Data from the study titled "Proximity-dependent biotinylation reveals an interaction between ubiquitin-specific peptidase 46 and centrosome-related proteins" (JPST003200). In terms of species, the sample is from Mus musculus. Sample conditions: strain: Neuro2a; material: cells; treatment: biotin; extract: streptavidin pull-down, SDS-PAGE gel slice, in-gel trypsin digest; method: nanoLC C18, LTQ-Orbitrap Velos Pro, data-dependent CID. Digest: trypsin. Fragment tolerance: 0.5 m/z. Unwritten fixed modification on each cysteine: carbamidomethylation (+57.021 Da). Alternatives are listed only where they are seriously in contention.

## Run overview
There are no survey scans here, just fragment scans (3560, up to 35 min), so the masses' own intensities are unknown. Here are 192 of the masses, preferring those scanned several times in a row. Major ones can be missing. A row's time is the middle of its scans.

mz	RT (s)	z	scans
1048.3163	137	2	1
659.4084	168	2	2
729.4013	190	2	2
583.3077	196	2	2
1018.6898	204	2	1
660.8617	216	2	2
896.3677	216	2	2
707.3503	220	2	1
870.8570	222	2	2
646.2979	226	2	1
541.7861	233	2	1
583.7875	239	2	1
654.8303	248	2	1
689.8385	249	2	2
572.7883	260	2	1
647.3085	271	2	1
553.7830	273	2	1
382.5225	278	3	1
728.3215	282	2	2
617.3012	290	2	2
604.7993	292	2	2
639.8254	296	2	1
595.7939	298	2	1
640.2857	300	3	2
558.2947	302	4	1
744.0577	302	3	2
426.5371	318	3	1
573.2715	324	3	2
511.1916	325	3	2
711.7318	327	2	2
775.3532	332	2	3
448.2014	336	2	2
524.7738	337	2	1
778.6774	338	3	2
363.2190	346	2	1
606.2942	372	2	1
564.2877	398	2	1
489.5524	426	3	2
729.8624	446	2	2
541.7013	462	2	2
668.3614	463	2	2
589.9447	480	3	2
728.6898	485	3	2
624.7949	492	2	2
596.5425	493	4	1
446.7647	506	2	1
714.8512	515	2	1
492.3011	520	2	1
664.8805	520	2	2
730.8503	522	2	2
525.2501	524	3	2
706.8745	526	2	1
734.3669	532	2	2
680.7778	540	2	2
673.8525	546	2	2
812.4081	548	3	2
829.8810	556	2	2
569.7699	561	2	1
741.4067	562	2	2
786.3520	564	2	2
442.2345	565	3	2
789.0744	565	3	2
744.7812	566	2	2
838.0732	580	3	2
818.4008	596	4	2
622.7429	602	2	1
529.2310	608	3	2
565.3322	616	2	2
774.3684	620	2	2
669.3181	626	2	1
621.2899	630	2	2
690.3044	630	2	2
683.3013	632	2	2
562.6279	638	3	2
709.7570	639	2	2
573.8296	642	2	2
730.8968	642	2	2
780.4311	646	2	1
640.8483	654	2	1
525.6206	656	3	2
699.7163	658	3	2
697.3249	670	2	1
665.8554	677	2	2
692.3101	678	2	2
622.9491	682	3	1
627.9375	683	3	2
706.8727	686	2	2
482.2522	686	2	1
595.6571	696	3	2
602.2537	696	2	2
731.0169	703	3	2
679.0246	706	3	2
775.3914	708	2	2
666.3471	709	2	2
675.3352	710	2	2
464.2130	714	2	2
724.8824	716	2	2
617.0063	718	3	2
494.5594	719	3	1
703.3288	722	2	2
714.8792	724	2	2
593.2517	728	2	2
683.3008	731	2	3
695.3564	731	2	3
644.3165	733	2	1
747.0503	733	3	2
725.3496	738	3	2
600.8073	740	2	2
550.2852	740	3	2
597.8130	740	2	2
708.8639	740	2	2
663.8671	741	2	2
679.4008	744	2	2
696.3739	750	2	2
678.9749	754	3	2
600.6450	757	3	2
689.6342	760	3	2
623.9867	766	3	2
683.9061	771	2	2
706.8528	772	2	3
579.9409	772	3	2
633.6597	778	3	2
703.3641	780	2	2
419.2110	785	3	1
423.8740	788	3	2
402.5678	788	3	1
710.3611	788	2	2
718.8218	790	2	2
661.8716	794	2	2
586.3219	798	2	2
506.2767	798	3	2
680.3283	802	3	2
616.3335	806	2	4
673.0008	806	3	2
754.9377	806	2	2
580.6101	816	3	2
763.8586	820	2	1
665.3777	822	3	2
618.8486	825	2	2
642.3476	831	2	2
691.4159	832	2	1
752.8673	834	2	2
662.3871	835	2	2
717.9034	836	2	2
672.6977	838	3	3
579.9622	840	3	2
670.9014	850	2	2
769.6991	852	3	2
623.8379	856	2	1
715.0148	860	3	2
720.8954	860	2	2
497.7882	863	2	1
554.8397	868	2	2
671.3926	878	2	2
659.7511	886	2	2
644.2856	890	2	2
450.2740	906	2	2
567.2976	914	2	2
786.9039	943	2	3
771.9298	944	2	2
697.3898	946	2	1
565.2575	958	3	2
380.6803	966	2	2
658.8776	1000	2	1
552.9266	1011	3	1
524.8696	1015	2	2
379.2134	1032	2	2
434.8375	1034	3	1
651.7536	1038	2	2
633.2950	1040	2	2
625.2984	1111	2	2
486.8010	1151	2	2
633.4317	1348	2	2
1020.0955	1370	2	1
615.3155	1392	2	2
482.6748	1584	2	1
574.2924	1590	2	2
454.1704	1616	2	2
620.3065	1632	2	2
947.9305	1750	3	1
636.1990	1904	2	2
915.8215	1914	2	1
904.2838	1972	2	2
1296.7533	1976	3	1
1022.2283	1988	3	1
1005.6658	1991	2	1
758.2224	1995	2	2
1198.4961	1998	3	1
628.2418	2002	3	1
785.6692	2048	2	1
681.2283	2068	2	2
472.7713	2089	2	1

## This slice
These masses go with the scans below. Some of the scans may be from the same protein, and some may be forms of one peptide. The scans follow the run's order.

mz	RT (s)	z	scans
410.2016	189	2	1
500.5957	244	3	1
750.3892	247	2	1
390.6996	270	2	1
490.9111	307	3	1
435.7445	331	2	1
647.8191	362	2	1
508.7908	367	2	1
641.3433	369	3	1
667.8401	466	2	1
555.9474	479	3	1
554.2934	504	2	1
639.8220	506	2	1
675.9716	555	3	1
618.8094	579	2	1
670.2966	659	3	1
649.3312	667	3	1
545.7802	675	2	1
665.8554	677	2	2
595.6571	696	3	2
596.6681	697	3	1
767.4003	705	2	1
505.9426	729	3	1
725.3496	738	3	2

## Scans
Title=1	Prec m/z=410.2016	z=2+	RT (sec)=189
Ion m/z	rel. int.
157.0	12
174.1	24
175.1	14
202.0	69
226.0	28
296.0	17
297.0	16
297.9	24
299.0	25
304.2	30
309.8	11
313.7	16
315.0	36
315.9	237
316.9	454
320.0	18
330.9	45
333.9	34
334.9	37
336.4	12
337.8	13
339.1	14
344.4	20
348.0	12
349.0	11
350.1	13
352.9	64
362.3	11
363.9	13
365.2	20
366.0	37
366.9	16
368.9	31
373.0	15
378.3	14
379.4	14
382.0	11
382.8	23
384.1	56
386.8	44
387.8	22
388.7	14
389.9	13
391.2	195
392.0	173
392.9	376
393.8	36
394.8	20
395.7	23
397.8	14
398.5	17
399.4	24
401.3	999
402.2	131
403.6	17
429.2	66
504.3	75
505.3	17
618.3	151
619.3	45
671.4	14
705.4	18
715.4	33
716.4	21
Marked peaks: 304.2: y2, 391.2: y3, 504.3: y4, 618.3: y5, 202.0: b2, 429.2: b4, 299.0: b3-NH3, 174.1: a2, 401.3: parent-H2O++, 505.3: y4 isotope, 619.3: y5 isotope
Best candidate: NSNLSER 99%

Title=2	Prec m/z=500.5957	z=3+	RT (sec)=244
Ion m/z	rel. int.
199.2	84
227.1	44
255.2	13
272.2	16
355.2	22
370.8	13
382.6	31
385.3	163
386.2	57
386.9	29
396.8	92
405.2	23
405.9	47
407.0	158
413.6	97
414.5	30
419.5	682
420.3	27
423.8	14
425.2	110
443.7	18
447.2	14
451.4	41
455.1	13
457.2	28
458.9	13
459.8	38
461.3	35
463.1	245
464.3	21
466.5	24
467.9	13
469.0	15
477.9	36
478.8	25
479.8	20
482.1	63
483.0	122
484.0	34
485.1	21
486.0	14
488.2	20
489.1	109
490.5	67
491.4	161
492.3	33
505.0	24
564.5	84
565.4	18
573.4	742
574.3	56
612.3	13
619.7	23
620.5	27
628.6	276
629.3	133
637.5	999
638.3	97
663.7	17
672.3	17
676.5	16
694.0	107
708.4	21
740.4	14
Marked peaks: 629.3: y5, 396.8: y6++, 461.3: y7++, 573.4: y9++, 637.5: y10++, 694.0: y11++, 463.1: y11+++, 227.1: b2, 355.2: b3, 708.4: b6, 199.2: a2
Best candidate: LLQHSEYSRPNR 99%

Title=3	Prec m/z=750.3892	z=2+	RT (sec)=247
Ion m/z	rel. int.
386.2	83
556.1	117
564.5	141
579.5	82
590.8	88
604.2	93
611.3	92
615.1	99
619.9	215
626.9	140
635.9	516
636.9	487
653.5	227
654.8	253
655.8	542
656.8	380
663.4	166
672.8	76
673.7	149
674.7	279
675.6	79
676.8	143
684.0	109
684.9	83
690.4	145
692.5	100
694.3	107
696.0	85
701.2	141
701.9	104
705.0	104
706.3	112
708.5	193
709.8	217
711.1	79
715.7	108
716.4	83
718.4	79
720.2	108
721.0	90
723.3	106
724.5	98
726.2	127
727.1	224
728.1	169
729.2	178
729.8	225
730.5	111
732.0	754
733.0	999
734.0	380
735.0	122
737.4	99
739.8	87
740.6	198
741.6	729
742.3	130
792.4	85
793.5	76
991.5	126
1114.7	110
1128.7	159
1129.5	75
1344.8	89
Marked peaks: 386.2: y3, 792.4: y6, 579.5: b5, 708.5: b6, 1114.7: b9, 611.3: y5-H2O, 991.5: y8-NH3, 690.4: b6-H2O, 741.6: parent-H2O++
Best candidate: LLQHSEYSRPNR 98%

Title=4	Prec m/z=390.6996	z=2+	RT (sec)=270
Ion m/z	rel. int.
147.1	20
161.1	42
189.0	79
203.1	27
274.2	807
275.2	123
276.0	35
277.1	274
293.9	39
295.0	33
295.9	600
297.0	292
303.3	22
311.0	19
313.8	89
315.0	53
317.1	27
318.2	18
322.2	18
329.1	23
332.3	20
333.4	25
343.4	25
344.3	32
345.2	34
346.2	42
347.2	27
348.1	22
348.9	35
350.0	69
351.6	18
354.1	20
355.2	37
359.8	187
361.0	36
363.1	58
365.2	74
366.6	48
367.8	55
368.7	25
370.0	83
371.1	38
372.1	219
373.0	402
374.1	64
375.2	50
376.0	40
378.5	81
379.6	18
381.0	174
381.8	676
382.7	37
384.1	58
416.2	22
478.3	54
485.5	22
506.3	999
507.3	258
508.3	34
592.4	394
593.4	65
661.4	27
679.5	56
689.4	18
Marked peaks: 365.2: y3, 478.3: y4, 592.4: y5, 679.5: y6, 189.0: b2, 303.3: b3, 416.2: b4, 661.4: y6-H2O, 161.1: a2, 381.8: parent-H2O++, 593.4: y5 isotope
Best candidate: TSNLSMK 95%

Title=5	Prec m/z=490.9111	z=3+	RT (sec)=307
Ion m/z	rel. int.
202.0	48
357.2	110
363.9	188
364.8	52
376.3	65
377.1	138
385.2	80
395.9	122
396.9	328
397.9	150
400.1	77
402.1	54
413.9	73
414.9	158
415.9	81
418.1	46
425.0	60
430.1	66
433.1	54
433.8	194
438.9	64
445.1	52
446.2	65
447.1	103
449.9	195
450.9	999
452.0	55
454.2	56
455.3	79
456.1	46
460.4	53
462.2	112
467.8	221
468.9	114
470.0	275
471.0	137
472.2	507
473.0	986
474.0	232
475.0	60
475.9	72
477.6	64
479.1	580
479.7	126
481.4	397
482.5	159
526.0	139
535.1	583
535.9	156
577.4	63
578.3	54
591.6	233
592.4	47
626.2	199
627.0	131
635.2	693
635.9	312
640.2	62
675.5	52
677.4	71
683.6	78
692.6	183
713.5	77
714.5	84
Marked peaks: 376.3: y4, 677.4: y7, 535.1: y11++, 635.2: y13++, 692.6: y14++, 462.2: y14+++, 202.0: b2, 402.1: b4, 385.2: b4-NH3
Best candidate: SNSLPHSAVSN[Deamidated]AASK 90%

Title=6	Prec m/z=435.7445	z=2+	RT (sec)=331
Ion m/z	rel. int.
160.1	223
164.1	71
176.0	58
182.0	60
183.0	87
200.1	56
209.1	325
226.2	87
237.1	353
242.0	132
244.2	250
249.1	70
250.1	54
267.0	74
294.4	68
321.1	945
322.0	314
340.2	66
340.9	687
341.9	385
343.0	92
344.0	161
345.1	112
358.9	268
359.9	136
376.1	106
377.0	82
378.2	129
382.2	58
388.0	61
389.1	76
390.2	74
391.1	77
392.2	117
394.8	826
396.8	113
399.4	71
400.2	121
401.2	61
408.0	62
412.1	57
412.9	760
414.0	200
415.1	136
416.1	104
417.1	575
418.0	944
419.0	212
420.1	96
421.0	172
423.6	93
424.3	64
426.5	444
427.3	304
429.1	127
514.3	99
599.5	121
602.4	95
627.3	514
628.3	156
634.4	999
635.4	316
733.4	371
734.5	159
Marked peaks: 244.2: y2, 634.4: y5, 733.4: y6, 237.1: b2, 400.2: b3, 514.3: b4, 627.3: b5, 226.2: y2-H2O, 340.2: y3-NH3, 382.2: b3-H2O, 209.1: a2, 426.5: parent-H2O++, 628.3: b5 isotope, 635.4: y5 isotope, 734.5: y6 isotope
Best candidate: HVYNLPK 80%

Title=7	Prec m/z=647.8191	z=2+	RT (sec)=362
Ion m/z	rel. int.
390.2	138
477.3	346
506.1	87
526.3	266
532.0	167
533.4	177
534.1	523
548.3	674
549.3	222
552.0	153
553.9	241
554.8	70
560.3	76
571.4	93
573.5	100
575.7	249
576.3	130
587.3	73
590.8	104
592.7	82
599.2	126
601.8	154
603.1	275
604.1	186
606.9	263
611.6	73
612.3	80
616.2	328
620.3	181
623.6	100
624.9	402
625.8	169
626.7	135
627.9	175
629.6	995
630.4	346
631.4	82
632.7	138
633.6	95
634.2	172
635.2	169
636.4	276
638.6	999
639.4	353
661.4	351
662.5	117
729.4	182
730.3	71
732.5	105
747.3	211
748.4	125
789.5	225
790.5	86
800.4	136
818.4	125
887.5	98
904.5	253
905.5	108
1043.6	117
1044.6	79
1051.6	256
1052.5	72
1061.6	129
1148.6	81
Marked peaks: 390.2: y4, 477.3: y5, 548.3: y6, 661.4: y7, 732.5: y8, 789.5: y9, 904.5: y10, 1051.6: y11, 526.3: y11++, 506.1: b5, 634.2: b7, 747.3: b8, 818.4: b9, 1061.6: b12, 1148.6: b13, 616.2: b7-H2O, 729.4: b8-H2O, 800.4: b9-H2O, 1043.6: b12-H2O, 887.5: y10-NH3 or b10-H2O, 638.6: parent-H2O++, 549.3: y6 isotope, 662.5: y7 isotope, 730.3: b8-H2O isotope, 748.4: b8 isotope, 790.5: y9 isotope, 905.5: y10 isotope, 1044.6: b12-H2O isotope, 1052.5: y11 isotope
Best candidate: GSVM[Oxidation]DGAIASGVSK 99%

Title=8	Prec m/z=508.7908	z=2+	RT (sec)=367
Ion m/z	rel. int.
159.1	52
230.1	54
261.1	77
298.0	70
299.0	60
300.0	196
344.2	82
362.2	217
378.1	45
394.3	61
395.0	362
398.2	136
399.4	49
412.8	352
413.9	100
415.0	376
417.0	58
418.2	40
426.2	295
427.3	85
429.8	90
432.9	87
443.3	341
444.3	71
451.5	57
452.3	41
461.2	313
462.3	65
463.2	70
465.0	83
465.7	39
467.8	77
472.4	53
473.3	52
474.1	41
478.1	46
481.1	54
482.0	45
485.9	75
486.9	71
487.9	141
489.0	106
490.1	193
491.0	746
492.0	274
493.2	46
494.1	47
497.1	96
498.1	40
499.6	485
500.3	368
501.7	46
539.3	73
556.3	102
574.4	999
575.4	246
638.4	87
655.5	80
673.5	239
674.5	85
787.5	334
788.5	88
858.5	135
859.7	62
Marked peaks: 261.1: y3, 362.2: y4, 461.2: y5, 574.4: y6, 673.5: y7, 787.5: y8, 394.3: y8++, 858.5: y9, 429.8: y9++, 159.1: b2, 230.1: b3, 344.2: b4, 443.3: b5, 556.3: b6, 426.2: b5-NH3, 539.3: b6-NH3, 638.4: b7-NH3, 655.5: b7 or y7-H2O, 499.6: parent-H2O++, 427.3: b5-NH3 isotope, 462.3: y5 isotope, 575.4: y6 isotope, 674.5: y7 isotope, 788.5: y8 isotope, 859.7: y9 isotope
Best candidate: TGANVIVTGGK 99%

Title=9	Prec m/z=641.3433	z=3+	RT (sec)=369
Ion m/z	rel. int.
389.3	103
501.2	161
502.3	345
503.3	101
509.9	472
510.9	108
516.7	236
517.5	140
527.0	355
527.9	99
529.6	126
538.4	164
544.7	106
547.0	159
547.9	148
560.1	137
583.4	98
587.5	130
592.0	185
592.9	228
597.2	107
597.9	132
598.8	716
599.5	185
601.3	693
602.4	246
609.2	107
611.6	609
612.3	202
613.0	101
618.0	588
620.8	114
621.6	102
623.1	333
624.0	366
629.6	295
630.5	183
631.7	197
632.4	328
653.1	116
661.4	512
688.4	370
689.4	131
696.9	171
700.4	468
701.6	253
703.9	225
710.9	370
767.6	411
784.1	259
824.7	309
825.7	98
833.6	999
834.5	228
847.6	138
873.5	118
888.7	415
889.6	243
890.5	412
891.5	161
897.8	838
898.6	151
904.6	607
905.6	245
Marked peaks: 389.3: y3, 502.3: y4, 601.3: y5, 700.4: y6, 847.6: y7, 904.6: y8, 618.0: y11++, 703.9: y13++, 784.1: y14++, 833.6: y15++, 897.8: y16++, 598.8: y16+++, 688.4: b6, 890.5: b8, 509.9: b9++, 538.4: b10++, 611.6: b11++, 661.4: b12++, 710.9: b13++, 767.6: b14++, 824.7: b15++, 888.7: b16++, 503.3: y4 isotope, 602.4: y5 isotope, 689.4: b6 isotope, 701.6: y6 isotope, 891.5: b8 isotope, 905.6: y8 isotope
Best candidate: KKVCGDSDKGFVVINQK 99%

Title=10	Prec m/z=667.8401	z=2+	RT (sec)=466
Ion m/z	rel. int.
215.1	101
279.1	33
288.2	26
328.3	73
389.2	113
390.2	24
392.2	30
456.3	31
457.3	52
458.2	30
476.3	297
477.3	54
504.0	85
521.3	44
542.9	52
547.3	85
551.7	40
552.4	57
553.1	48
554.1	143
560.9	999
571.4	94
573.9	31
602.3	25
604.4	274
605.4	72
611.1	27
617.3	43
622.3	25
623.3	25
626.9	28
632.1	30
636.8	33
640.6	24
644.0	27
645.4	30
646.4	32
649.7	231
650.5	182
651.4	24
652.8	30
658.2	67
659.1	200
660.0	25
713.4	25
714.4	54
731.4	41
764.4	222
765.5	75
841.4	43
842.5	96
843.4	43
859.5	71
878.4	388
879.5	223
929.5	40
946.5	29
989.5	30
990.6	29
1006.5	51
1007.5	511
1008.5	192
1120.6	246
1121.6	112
Marked peaks: 288.2: y2, 389.2: y3, 476.3: y4, 547.3: y5, 604.4: y6, 764.4: y7, 878.4: y8, 1007.5: y9, 1120.6: y10, 560.9: y10++, 215.1: b2, 328.3: b3, 457.3: b4, 571.4: b5, 731.4: b6, 859.5: b8, 946.5: b9, 989.5: y9-H2O, 713.4: b6-H2O, 714.4: b6-NH3, 841.4: b8-H2O, 842.5: b8-NH3, 929.5: b9-NH3, 659.1: parent-H2O++, 390.2: y3 isotope, 477.3: y4 isotope, 605.4: y6 isotope, 765.5: y7 isotope, 843.4: b8-NH3 isotope, 879.5: y8 isotope, 1008.5: y9 isotope, 1121.6: y10 isotope
Best candidate: TLIQ[Deamidated]NCGASTIR 75%; else TLIQN[Deamidated]CGASTIR 25%

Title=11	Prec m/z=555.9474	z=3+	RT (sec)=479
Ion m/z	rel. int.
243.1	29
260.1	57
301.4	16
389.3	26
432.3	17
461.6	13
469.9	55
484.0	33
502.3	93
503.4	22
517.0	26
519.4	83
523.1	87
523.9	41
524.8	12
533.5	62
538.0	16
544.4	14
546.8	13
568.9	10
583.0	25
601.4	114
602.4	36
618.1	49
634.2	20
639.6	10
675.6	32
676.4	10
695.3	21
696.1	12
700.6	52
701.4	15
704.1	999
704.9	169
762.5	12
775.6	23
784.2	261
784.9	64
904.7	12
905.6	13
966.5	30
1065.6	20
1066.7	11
Against scan 9, the neutral mass is about 256.19 Da lighter. Recurring here: that scan's y3, y4, y5, y6, y11++, y13++ and y14++. Shifted by that mass, divided by the ion's charge: that scan's b8 to 634.2 (b6 here), b11++ to 484.0 (b9++ here), b12++ to 533.5 (b10++ here), b13++ to 583.0 (b11++ here).
Marked peaks: 389.3: y3, 502.3: y4, 601.4: y5, 700.6: y6, 517.0: y9++, 618.1: y11++, 675.6: y12++, 704.1: y13++, 469.9: y13+++, 784.2: y14++, 523.1: y14+++, 260.1: b2, 519.4: b5, 634.2: b6, 966.5: b9, 484.0: b9++, 1065.6: b10, 533.5: b10++, 583.0: b11++, 503.4: y4 isotope, 602.4: y5 isotope, 701.4: y6 isotope, 1066.7: b10 isotope
Best candidate: VCGDSDKGFVVINQK 99%

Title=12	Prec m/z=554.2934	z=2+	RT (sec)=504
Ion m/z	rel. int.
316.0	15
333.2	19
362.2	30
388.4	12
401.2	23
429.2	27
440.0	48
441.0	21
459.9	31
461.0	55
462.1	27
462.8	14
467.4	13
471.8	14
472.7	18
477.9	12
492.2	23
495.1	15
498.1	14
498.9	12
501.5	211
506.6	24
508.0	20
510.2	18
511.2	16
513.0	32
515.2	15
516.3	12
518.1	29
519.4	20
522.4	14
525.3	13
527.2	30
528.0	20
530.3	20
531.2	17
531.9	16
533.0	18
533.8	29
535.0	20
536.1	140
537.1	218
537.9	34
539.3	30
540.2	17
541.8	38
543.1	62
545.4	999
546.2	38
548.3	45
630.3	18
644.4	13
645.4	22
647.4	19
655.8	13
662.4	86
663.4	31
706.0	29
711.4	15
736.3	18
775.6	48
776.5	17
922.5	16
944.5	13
Marked peaks: 362.2: y3, 548.3: y5, 662.4: y6, 775.6: y7, 645.4: y6-NH3, 429.2: b4-NH3, 545.4: parent-H2O++, 663.4: y6 isotope, 776.5: y7 isotope
Best candidate: QGFLNSVNTK 99%

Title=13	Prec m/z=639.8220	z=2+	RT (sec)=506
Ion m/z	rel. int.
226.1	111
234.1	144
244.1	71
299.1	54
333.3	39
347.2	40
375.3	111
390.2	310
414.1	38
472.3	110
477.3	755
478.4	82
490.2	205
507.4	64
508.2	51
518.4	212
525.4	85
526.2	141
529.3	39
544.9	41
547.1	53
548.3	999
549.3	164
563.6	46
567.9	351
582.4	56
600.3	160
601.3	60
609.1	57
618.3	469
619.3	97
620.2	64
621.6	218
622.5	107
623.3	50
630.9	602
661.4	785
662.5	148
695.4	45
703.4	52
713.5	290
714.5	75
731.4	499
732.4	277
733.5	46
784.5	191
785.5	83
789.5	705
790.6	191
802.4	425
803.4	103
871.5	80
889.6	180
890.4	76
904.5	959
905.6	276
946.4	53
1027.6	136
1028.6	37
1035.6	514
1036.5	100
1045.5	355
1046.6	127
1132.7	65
Relative to scan 7, this peptide measures about 15.99 Da lighter. The peaks in common include scan 7's y4, y5, y6, y7, y8, y9 and y10. Shifted by that mass: scan 7's b5 to 490.2, b7 to 618.3, b8 to 731.4, b9 to 802.4, b12 to 1045.5.
Marked peaks: 234.1: y2, 333.3: y3, 390.2: y4, 477.3: y5, 548.3: y6, 661.4: y7, 732.4: y8, 789.5: y9, 904.5: y10, 1035.6: y11, 518.4: y11++, 567.9: y12++, 244.1: b3, 375.3: b4, 490.2: b5, 547.1: b6, 618.3: b7, 731.4: b8, 802.4: b9, 889.6: b10, 946.4: b11, 1045.5: b12, 1132.7: b13, 226.1: b3-H2O, 472.3: b5-H2O, 529.3: b6-H2O, 600.3: b7-H2O, 713.5: b8-H2O, 784.5: b9-H2O, 871.5: b10-H2O, 347.2: a4, 703.4: a8, 630.9: parent-H2O++, 478.4: y5 isotope, 549.3: y6 isotope, 601.3: b7-H2O isotope, 619.3: b7 isotope, 662.5: y7 isotope, 733.5: y8 isotope, 785.5: b9-H2O isotope, 790.6: y9 isotope, 803.4: b9 isotope, 890.4: b10 isotope, 905.6: y10 isotope, 1036.5: y11 isotope, 1046.6: b12 isotope
Best candidate: GSVMDGAIASGVSK 99%

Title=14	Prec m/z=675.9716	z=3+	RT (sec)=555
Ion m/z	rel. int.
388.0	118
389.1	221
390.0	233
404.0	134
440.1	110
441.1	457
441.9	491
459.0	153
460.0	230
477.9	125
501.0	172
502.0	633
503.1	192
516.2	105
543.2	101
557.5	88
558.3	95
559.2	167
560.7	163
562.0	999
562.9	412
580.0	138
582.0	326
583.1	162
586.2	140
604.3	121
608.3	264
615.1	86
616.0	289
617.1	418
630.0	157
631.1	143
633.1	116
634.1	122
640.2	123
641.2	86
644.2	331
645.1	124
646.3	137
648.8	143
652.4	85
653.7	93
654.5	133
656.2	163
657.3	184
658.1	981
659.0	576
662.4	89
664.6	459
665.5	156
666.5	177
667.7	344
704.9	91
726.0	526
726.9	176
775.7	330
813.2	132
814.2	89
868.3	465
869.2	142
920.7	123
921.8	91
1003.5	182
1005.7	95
Marked peaks: 543.2: y4, 1003.5: y8, 502.0: y8++, 644.2: y10++, 726.0: y11++, 775.7: y12++, 868.3: y14++, 560.7: b9++, 559.2: b5-NH3, 389.1: b3-NH3 or y3-NH3
Best candidate: QYNAVYFHPDTFHCAR 90%

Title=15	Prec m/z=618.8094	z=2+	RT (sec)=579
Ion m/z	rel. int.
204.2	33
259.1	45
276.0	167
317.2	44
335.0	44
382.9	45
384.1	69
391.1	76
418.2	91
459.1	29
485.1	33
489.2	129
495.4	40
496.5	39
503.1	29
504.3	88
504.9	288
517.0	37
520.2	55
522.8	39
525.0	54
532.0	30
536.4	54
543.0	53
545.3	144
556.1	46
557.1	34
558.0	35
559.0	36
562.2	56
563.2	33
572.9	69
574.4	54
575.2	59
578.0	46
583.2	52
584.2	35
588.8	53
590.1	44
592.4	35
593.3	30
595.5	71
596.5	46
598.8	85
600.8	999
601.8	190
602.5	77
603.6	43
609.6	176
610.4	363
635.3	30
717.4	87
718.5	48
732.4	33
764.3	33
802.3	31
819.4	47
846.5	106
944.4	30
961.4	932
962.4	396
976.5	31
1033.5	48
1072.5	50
Marked peaks: 204.2: y2, 317.2: y3, 418.2: y4, 489.2: y5, 717.4: y7, 846.5: y8, 961.4: y9, 545.3: y10++, 276.0: b2, 391.1: b3, 520.2: b4, 635.3: b5, 819.4: b7, 1033.5: b9, 944.4: y9-NH3, 259.1: b2-NH3, 503.1: b4-NH3, 802.3: b7-NH3, 609.6: parent-H2O++, 718.5: y7 isotope, 962.4: y9 isotope
Best candidate: FQDEDLATLGK 99%

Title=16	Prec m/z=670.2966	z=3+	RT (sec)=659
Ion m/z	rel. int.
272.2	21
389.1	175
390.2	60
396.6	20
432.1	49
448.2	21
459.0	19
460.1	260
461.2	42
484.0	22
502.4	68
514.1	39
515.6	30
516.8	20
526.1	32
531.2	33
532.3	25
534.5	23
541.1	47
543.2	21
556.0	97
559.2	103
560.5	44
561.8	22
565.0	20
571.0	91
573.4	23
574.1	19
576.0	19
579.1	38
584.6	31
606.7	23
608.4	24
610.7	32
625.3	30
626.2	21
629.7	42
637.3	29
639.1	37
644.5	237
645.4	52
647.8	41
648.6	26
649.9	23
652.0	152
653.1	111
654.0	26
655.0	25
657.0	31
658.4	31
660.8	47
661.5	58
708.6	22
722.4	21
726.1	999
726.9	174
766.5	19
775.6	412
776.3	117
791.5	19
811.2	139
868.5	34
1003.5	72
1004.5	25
Compared with scan 14, the neutral mass is about 17.02 Da lighter. The peaks in common include that scan's y4, y8, y8++, y10++, y11++ and y12++.
Marked peaks: 543.2: y4, 1003.5: y8, 502.4: y8++, 571.0: y9++, 644.5: y10++, 726.1: y11++, 775.6: y12++, 811.2: y13++, 389.1: b3, 460.1: b4, 559.2: b5, 722.4: b6, 390.2: b3 isotope, 461.2: b4 isotope, 1004.5: y8 isotope
Best candidate: [Gln->pyro-Glu]-QYNAVYFHPDTFHCAR 99%

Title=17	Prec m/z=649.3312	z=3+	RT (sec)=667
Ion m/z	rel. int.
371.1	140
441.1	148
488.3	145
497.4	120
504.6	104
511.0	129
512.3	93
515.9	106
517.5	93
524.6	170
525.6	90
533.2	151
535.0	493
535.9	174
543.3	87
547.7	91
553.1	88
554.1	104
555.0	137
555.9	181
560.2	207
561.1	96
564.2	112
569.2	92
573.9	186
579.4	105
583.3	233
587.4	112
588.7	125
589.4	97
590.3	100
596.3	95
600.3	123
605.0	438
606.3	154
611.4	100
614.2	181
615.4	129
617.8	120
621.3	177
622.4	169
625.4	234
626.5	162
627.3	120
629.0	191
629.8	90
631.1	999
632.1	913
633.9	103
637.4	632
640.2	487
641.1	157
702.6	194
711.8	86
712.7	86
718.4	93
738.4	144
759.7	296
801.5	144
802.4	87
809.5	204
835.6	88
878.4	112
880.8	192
Marked peaks: 625.4: y5, 738.4: y6, 809.5: y7, 535.0: y10++, 835.6: y15++, 621.3: b5, 878.4: b7, 605.0: b11++
Best candidate: YISQEEQSTAALTLYTK 90%

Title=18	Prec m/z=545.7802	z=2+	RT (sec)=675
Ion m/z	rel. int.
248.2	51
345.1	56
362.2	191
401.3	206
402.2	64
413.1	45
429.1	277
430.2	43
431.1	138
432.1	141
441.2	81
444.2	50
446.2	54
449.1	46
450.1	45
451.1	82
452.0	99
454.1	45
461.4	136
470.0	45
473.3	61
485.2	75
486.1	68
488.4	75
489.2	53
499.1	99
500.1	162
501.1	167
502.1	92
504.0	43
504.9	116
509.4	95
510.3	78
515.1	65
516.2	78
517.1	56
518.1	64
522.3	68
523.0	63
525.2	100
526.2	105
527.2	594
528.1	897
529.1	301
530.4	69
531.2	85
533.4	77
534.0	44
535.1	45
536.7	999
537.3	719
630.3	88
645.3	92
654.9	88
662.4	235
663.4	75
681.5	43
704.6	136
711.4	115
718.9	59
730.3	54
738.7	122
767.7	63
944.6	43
Marked peaks: 248.2: y2, 362.2: y3, 461.4: y4, 662.4: y6, 429.1: b4, 630.3: b6, 944.6: b9, 345.1: y3-NH3, 444.2: y4-NH3, 530.4: y5-H2O, 531.2: y5-NH3, 645.3: y6-NH3, 525.2: b5-H2O, 526.2: b5-NH3, 711.4: b7-H2O, 401.3: a4, 536.7: parent-H2O++, 430.2: b4 isotope, 663.4: y6 isotope
Best candidate: [Gln->pyro-Glu]-QGFLNSVNTK 99%

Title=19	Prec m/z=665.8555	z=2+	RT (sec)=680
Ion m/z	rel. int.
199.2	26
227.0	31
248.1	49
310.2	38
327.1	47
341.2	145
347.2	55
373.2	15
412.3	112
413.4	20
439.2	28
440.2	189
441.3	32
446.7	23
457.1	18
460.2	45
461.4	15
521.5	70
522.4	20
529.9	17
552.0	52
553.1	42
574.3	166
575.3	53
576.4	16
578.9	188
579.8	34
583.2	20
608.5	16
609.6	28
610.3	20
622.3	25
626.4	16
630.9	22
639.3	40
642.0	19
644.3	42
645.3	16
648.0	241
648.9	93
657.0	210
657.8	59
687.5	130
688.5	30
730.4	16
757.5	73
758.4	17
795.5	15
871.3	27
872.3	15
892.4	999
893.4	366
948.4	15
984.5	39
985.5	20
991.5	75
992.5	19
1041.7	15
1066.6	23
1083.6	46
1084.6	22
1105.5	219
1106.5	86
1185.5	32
Marked peaks: 248.1: y2, 347.2: y3, 460.2: y4, 871.3: b7, 984.5: b8, 1083.6: b9, 1066.6: b9-NH3, 657.0: parent-H2O++, 461.4: y4 isotope, 872.3: b7 isotope, 985.5: b8 isotope, 1084.6: b9 isotope
Best candidate: YQGFIFDIVTK 65%; else YQFGIFDIVTK 10%; else SRSKGGLAGPDGTK 5%

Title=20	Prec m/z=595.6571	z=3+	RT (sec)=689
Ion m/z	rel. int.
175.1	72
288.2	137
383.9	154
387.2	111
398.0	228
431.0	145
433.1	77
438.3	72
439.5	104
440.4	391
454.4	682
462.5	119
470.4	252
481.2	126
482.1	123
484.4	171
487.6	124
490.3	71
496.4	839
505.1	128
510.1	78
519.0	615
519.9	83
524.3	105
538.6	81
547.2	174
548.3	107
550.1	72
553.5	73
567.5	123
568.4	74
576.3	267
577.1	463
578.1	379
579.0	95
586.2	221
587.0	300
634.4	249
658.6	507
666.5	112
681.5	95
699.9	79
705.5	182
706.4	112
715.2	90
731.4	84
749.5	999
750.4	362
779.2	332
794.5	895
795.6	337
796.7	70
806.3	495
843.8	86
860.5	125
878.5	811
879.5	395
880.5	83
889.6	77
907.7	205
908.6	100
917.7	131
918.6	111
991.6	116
Marked peaks: 175.1: y1, 288.2: y2, 387.2: y3, 547.2: y4, 634.4: y5, 878.5: y7, 991.6: y8, 496.4: y8++, 658.6: y12++, 715.2: y13++, 779.2: y14++, 843.8: y15++, 470.4: b4, 681.5: b7, 794.5: b8, 398.0: b8++, 907.7: b9, 454.4: b9++, 519.0: b10++, 576.3: b11++, 699.9: b13++, 806.3: b15++, 731.4: y6-H2O, 860.5: y7-H2O, 889.6: b9-H2O, 510.1: b10-H2O++, 567.5: b5 or b11-H2O++, 749.5: y6 or b14++, 795.6: b8 isotope, 879.5: y7 isotope, 908.6: b9 isotope
Best candidate: VEKIPGGIIEDSCVLR 99%

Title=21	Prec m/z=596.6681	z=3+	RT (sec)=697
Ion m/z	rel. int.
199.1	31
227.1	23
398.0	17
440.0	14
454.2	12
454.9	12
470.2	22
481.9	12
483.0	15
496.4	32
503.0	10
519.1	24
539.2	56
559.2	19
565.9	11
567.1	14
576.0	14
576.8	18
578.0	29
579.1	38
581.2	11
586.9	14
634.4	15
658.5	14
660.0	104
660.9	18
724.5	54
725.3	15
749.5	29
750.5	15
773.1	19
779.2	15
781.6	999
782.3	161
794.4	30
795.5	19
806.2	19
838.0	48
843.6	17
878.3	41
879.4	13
Marked peaks: -
Best candidate: unknown

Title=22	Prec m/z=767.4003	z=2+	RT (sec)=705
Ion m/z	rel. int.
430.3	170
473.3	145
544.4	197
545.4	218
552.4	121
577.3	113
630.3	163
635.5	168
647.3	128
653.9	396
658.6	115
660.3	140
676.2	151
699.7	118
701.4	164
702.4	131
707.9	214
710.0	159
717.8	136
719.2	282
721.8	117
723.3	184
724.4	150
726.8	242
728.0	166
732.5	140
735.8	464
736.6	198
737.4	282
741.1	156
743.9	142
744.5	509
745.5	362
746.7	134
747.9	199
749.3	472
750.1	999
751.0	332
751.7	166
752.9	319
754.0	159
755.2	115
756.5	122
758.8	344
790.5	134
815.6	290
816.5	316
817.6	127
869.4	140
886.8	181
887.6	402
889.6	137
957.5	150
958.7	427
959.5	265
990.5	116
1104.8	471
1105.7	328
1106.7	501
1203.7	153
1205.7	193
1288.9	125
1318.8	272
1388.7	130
Marked peaks: 473.3: y4, 544.4: y5, 744.5: y7, 815.6: y8, 1104.8: y11, 1203.7: y12, 1318.8: y13, 430.3: b4, 577.3: b5, 790.5: b8, 990.5: b10, 630.3: b6-H2O, 701.4: b7-H2O, 758.8: parent-H2O++, 1105.7: y11 isotope
Best candidate: SQN[Deamidated]VM[Oxidation]AAASIANIVK 75%; else SQ[Deamidated]NVM[Oxidation]AAASIANIVK 25%

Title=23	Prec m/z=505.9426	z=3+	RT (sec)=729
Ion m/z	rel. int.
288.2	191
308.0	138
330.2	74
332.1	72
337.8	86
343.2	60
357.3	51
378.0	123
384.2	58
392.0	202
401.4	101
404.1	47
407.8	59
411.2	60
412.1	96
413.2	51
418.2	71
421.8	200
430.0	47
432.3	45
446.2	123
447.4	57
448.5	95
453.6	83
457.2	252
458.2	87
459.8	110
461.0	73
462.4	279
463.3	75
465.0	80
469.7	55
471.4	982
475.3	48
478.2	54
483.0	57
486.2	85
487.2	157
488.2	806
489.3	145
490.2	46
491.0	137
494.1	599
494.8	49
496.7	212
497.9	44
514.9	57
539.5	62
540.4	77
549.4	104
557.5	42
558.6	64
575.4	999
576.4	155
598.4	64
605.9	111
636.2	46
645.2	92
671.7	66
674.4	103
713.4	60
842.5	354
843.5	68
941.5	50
Marked peaks: 288.2: y2, 401.4: y3, 488.2: y4, 575.4: y5, 674.4: y6, 337.8: y6++, 459.8: y8++, 645.2: y11++, 384.2: b3, 598.4: b5, 713.4: b6, 357.3: b6++, 842.5: b7, 421.8: b7++, 941.5: b8, 471.4: b8++, 514.9: b9++, 549.4: b10-H2O++, 605.9: b11-H2O++, 489.3: y4 isotope, 576.4: y5 isotope, 843.5: b7 isotope
Best candidate: NLRDVDEVSSLLR 99%

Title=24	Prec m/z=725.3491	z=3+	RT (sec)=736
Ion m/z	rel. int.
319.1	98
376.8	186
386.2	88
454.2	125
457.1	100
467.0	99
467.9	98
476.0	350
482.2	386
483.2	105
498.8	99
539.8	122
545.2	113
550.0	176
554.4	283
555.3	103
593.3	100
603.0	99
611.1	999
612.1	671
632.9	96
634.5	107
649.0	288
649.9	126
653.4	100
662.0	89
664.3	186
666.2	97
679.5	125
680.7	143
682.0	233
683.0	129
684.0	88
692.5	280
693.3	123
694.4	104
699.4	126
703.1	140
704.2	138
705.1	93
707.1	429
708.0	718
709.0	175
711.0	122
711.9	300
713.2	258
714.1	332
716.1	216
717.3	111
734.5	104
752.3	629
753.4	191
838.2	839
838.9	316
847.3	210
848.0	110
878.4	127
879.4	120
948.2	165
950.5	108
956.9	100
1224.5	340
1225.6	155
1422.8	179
Marked peaks: 386.2: y4, 554.4: y6, 752.3: y8, 376.8: y8++, 950.5: y10, 476.0: y10++, 649.0: y13++, 847.3: y17++, 956.9: y19++, 319.1: b3, 482.2: b4, 692.5: b6, 878.4: b8, 1224.5: b11, 1422.8: b13, 711.9: b13++, 734.5: y8-H2O, 838.2: y17-H2O++, 454.2: a4, 539.8: y11++ or b10-H2O++, 483.2: b4 isotope, 555.3: y6 isotope, 753.4: y8 isotope, 1225.6: b11 isotope
Best candidate: NFGYPLGEMSQPTPTPAPGGR 99%

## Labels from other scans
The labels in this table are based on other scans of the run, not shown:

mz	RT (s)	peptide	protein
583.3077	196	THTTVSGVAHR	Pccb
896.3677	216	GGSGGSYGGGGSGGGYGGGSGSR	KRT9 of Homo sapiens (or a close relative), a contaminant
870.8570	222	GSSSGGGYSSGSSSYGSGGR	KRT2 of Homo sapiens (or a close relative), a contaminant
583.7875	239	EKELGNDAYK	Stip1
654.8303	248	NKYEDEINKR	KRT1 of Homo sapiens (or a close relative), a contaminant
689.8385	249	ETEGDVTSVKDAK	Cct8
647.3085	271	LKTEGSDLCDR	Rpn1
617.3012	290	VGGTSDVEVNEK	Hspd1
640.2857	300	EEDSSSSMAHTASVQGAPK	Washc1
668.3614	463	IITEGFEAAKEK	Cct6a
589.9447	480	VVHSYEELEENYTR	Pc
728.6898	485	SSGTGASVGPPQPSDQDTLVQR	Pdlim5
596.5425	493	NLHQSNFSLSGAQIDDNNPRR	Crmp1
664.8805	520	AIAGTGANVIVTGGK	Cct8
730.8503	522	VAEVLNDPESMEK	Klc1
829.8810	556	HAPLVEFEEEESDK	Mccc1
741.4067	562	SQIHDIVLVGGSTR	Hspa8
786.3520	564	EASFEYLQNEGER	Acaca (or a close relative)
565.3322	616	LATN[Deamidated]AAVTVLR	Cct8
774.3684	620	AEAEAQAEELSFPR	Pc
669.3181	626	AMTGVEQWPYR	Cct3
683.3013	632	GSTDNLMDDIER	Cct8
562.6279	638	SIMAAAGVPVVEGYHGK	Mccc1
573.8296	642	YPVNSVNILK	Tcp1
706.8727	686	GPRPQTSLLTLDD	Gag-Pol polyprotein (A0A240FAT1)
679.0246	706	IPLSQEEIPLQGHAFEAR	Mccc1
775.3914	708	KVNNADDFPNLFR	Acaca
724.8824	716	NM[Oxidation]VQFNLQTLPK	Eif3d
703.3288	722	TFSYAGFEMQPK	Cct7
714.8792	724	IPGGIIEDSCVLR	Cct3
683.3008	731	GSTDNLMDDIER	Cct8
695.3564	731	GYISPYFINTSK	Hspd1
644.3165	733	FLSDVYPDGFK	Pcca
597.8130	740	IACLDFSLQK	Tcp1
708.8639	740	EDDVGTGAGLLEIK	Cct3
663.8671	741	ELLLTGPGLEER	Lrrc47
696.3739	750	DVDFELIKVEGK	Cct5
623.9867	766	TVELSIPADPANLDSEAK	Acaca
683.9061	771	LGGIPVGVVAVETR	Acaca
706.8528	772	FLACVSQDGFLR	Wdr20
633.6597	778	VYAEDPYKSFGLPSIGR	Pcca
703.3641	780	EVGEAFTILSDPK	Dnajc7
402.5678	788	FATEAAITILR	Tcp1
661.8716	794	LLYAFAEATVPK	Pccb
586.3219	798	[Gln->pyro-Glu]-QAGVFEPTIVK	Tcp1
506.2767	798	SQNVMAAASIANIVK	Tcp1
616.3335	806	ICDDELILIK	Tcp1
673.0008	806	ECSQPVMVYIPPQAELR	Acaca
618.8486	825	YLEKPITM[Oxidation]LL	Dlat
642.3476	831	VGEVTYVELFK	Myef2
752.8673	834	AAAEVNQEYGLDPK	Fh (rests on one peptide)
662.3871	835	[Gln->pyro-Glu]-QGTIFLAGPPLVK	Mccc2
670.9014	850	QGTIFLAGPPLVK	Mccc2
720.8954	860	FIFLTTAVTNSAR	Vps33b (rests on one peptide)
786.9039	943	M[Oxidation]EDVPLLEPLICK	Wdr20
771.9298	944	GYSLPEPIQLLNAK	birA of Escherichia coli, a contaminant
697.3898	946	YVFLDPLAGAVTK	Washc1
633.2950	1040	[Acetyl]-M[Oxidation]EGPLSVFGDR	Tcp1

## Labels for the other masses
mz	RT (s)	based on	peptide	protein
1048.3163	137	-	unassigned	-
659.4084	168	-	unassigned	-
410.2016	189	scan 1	NSNLSER	Haus3
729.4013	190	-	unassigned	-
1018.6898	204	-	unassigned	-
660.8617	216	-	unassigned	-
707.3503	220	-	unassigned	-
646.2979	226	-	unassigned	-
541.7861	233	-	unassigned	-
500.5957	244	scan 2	LLQHSEYSRPNR	Wdr20
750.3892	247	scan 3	LLQHSEYSRPNR	Wdr20
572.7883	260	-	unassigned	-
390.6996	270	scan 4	TSNLSMK	Haus3
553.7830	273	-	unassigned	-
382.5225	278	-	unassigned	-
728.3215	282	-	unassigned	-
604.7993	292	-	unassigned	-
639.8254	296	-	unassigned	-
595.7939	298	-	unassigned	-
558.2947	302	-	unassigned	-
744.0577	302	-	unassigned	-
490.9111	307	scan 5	SNSLPHSAVSN[Deamidated]AASK	Wdr20
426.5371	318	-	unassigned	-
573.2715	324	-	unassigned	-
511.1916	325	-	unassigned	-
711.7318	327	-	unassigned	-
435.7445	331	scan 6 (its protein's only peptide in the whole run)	HVYNLPK (uncertain)	Tmem209, if the peptide is right (rests on one peptide)
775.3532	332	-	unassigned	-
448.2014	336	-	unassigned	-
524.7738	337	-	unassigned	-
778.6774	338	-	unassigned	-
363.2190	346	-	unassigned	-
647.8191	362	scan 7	GSVM[Oxidation]DGAIASGVSK	Wdr20
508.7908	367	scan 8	TGANVIVTGGK	Cct8
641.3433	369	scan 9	KKVCGDSDKGFVVINQK	Cct6a
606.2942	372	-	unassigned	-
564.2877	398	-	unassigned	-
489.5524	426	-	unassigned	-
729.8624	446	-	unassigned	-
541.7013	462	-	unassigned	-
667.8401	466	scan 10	TLIQ[Deamidated]NCGASTIR (site uncertain)	Cct3
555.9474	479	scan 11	VCGDSDKGFVVINQK	Cct6a
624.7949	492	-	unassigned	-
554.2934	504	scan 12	QGFLNSVNTK	Haus3
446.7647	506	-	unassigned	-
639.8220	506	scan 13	GSVMDGAIASGVSK	Wdr20
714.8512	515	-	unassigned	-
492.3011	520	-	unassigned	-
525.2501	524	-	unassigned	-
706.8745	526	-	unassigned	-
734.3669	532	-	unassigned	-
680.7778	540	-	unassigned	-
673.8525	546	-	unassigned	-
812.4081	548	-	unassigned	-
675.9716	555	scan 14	QYNAVYFHPDTFHCAR	Hdac10
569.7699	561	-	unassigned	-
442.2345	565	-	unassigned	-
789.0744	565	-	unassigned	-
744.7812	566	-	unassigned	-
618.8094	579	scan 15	FQDEDLATLGK	Hdac10
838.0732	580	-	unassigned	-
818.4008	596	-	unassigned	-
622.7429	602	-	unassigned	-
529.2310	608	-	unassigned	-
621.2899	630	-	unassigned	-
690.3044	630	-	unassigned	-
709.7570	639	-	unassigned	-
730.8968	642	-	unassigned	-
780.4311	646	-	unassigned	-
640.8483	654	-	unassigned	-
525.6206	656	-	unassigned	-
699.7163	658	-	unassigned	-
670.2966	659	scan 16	[Gln->pyro-Glu]-QYNAVYFHPDTFHCAR	Hdac10
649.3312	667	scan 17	YISQEEQSTAALTLYTK	Haus3
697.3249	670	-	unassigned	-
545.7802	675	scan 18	[Gln->pyro-Glu]-QGFLNSVNTK	Haus3
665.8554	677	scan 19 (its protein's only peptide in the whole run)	YQGFIFDIVTK (uncertain)	Scn5a, if the peptide is right (rests on one peptide)
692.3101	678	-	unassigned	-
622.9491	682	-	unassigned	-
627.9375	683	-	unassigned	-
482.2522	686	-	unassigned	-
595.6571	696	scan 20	VEKIPGGIIEDSCVLR	Cct3
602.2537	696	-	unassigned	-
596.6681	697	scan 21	unassigned	-
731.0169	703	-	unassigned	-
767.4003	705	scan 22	SQN[Deamidated]VM[Oxidation]AAASIANIVK (site uncertain)	Tcp1
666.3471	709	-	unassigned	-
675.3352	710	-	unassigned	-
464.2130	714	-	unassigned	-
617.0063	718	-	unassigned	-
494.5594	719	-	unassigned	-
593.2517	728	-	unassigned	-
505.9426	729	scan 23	NLRDVDEVSSLLR	Cct8
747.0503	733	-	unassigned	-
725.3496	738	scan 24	NFGYPLGEMSQPTPTPAPGGR	Tab1
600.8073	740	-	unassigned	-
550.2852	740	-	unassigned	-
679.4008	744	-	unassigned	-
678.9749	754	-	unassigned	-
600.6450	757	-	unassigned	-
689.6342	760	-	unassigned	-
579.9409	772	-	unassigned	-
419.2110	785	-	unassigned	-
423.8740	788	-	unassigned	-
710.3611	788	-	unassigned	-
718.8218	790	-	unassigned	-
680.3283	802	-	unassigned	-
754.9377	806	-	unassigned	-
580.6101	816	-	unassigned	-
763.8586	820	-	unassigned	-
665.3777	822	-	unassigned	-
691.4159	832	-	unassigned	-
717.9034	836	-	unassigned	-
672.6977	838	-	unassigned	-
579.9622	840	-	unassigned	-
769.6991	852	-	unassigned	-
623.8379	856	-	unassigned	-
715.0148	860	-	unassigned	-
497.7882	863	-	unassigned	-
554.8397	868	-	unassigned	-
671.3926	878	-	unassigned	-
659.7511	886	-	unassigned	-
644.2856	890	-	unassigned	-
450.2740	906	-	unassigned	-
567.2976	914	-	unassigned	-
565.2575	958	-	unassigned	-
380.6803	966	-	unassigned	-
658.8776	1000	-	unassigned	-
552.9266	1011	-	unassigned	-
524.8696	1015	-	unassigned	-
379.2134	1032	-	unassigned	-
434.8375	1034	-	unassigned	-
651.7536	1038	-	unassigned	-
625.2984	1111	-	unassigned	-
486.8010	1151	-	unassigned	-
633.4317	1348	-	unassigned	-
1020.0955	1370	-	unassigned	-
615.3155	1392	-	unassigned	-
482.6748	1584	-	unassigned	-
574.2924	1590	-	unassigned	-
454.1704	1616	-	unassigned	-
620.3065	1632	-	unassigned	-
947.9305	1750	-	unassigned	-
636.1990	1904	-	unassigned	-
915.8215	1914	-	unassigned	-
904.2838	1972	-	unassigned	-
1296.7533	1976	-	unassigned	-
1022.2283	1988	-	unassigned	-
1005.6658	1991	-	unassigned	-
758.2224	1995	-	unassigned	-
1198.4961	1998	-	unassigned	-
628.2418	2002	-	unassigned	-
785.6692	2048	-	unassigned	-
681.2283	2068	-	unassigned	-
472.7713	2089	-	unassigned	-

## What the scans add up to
- Scans 1, 4, 12, 17 and 18: 4 peptides of HAUS augmin-like complex subunit 3 (Haus3, Q8QZX2). These scans cover residues 152-161, 182-188, 203-219 and 281-287 of its 570 residues.
- Scans 2, 3, 5, 7 and 13: 3 peptides of WD repeat-containing protein 20 (Wdr20, Q3UWE6). These scans cover residues 26-37 and 432-460 of its 569 residues.
- Scans 8 and 23: 2 peptides of T-complex protein 1 subunit theta (Cct8, P42932). These scans cover residues 153-165 and 286-296 of its 548 residues.
- Scans 9 and 11: 2 peptides of T-complex protein 1 subunit zeta (Cct6a, P80317). These scans cover residues 279-295 of its 531 residues.
- Scans 10 and 20: 2 peptides of T-complex protein 1 subunit gamma (Cct3, P80318). These scans cover residues 201-216 and 450-461 of its 545 residues.
- Scans 14, 15 and 16: 2 peptides of Polyamine deacetylase HDAC10 (Hdac10, Q6P3E7). These scans cover residues 89-104 and 450-460 of its 666 residues.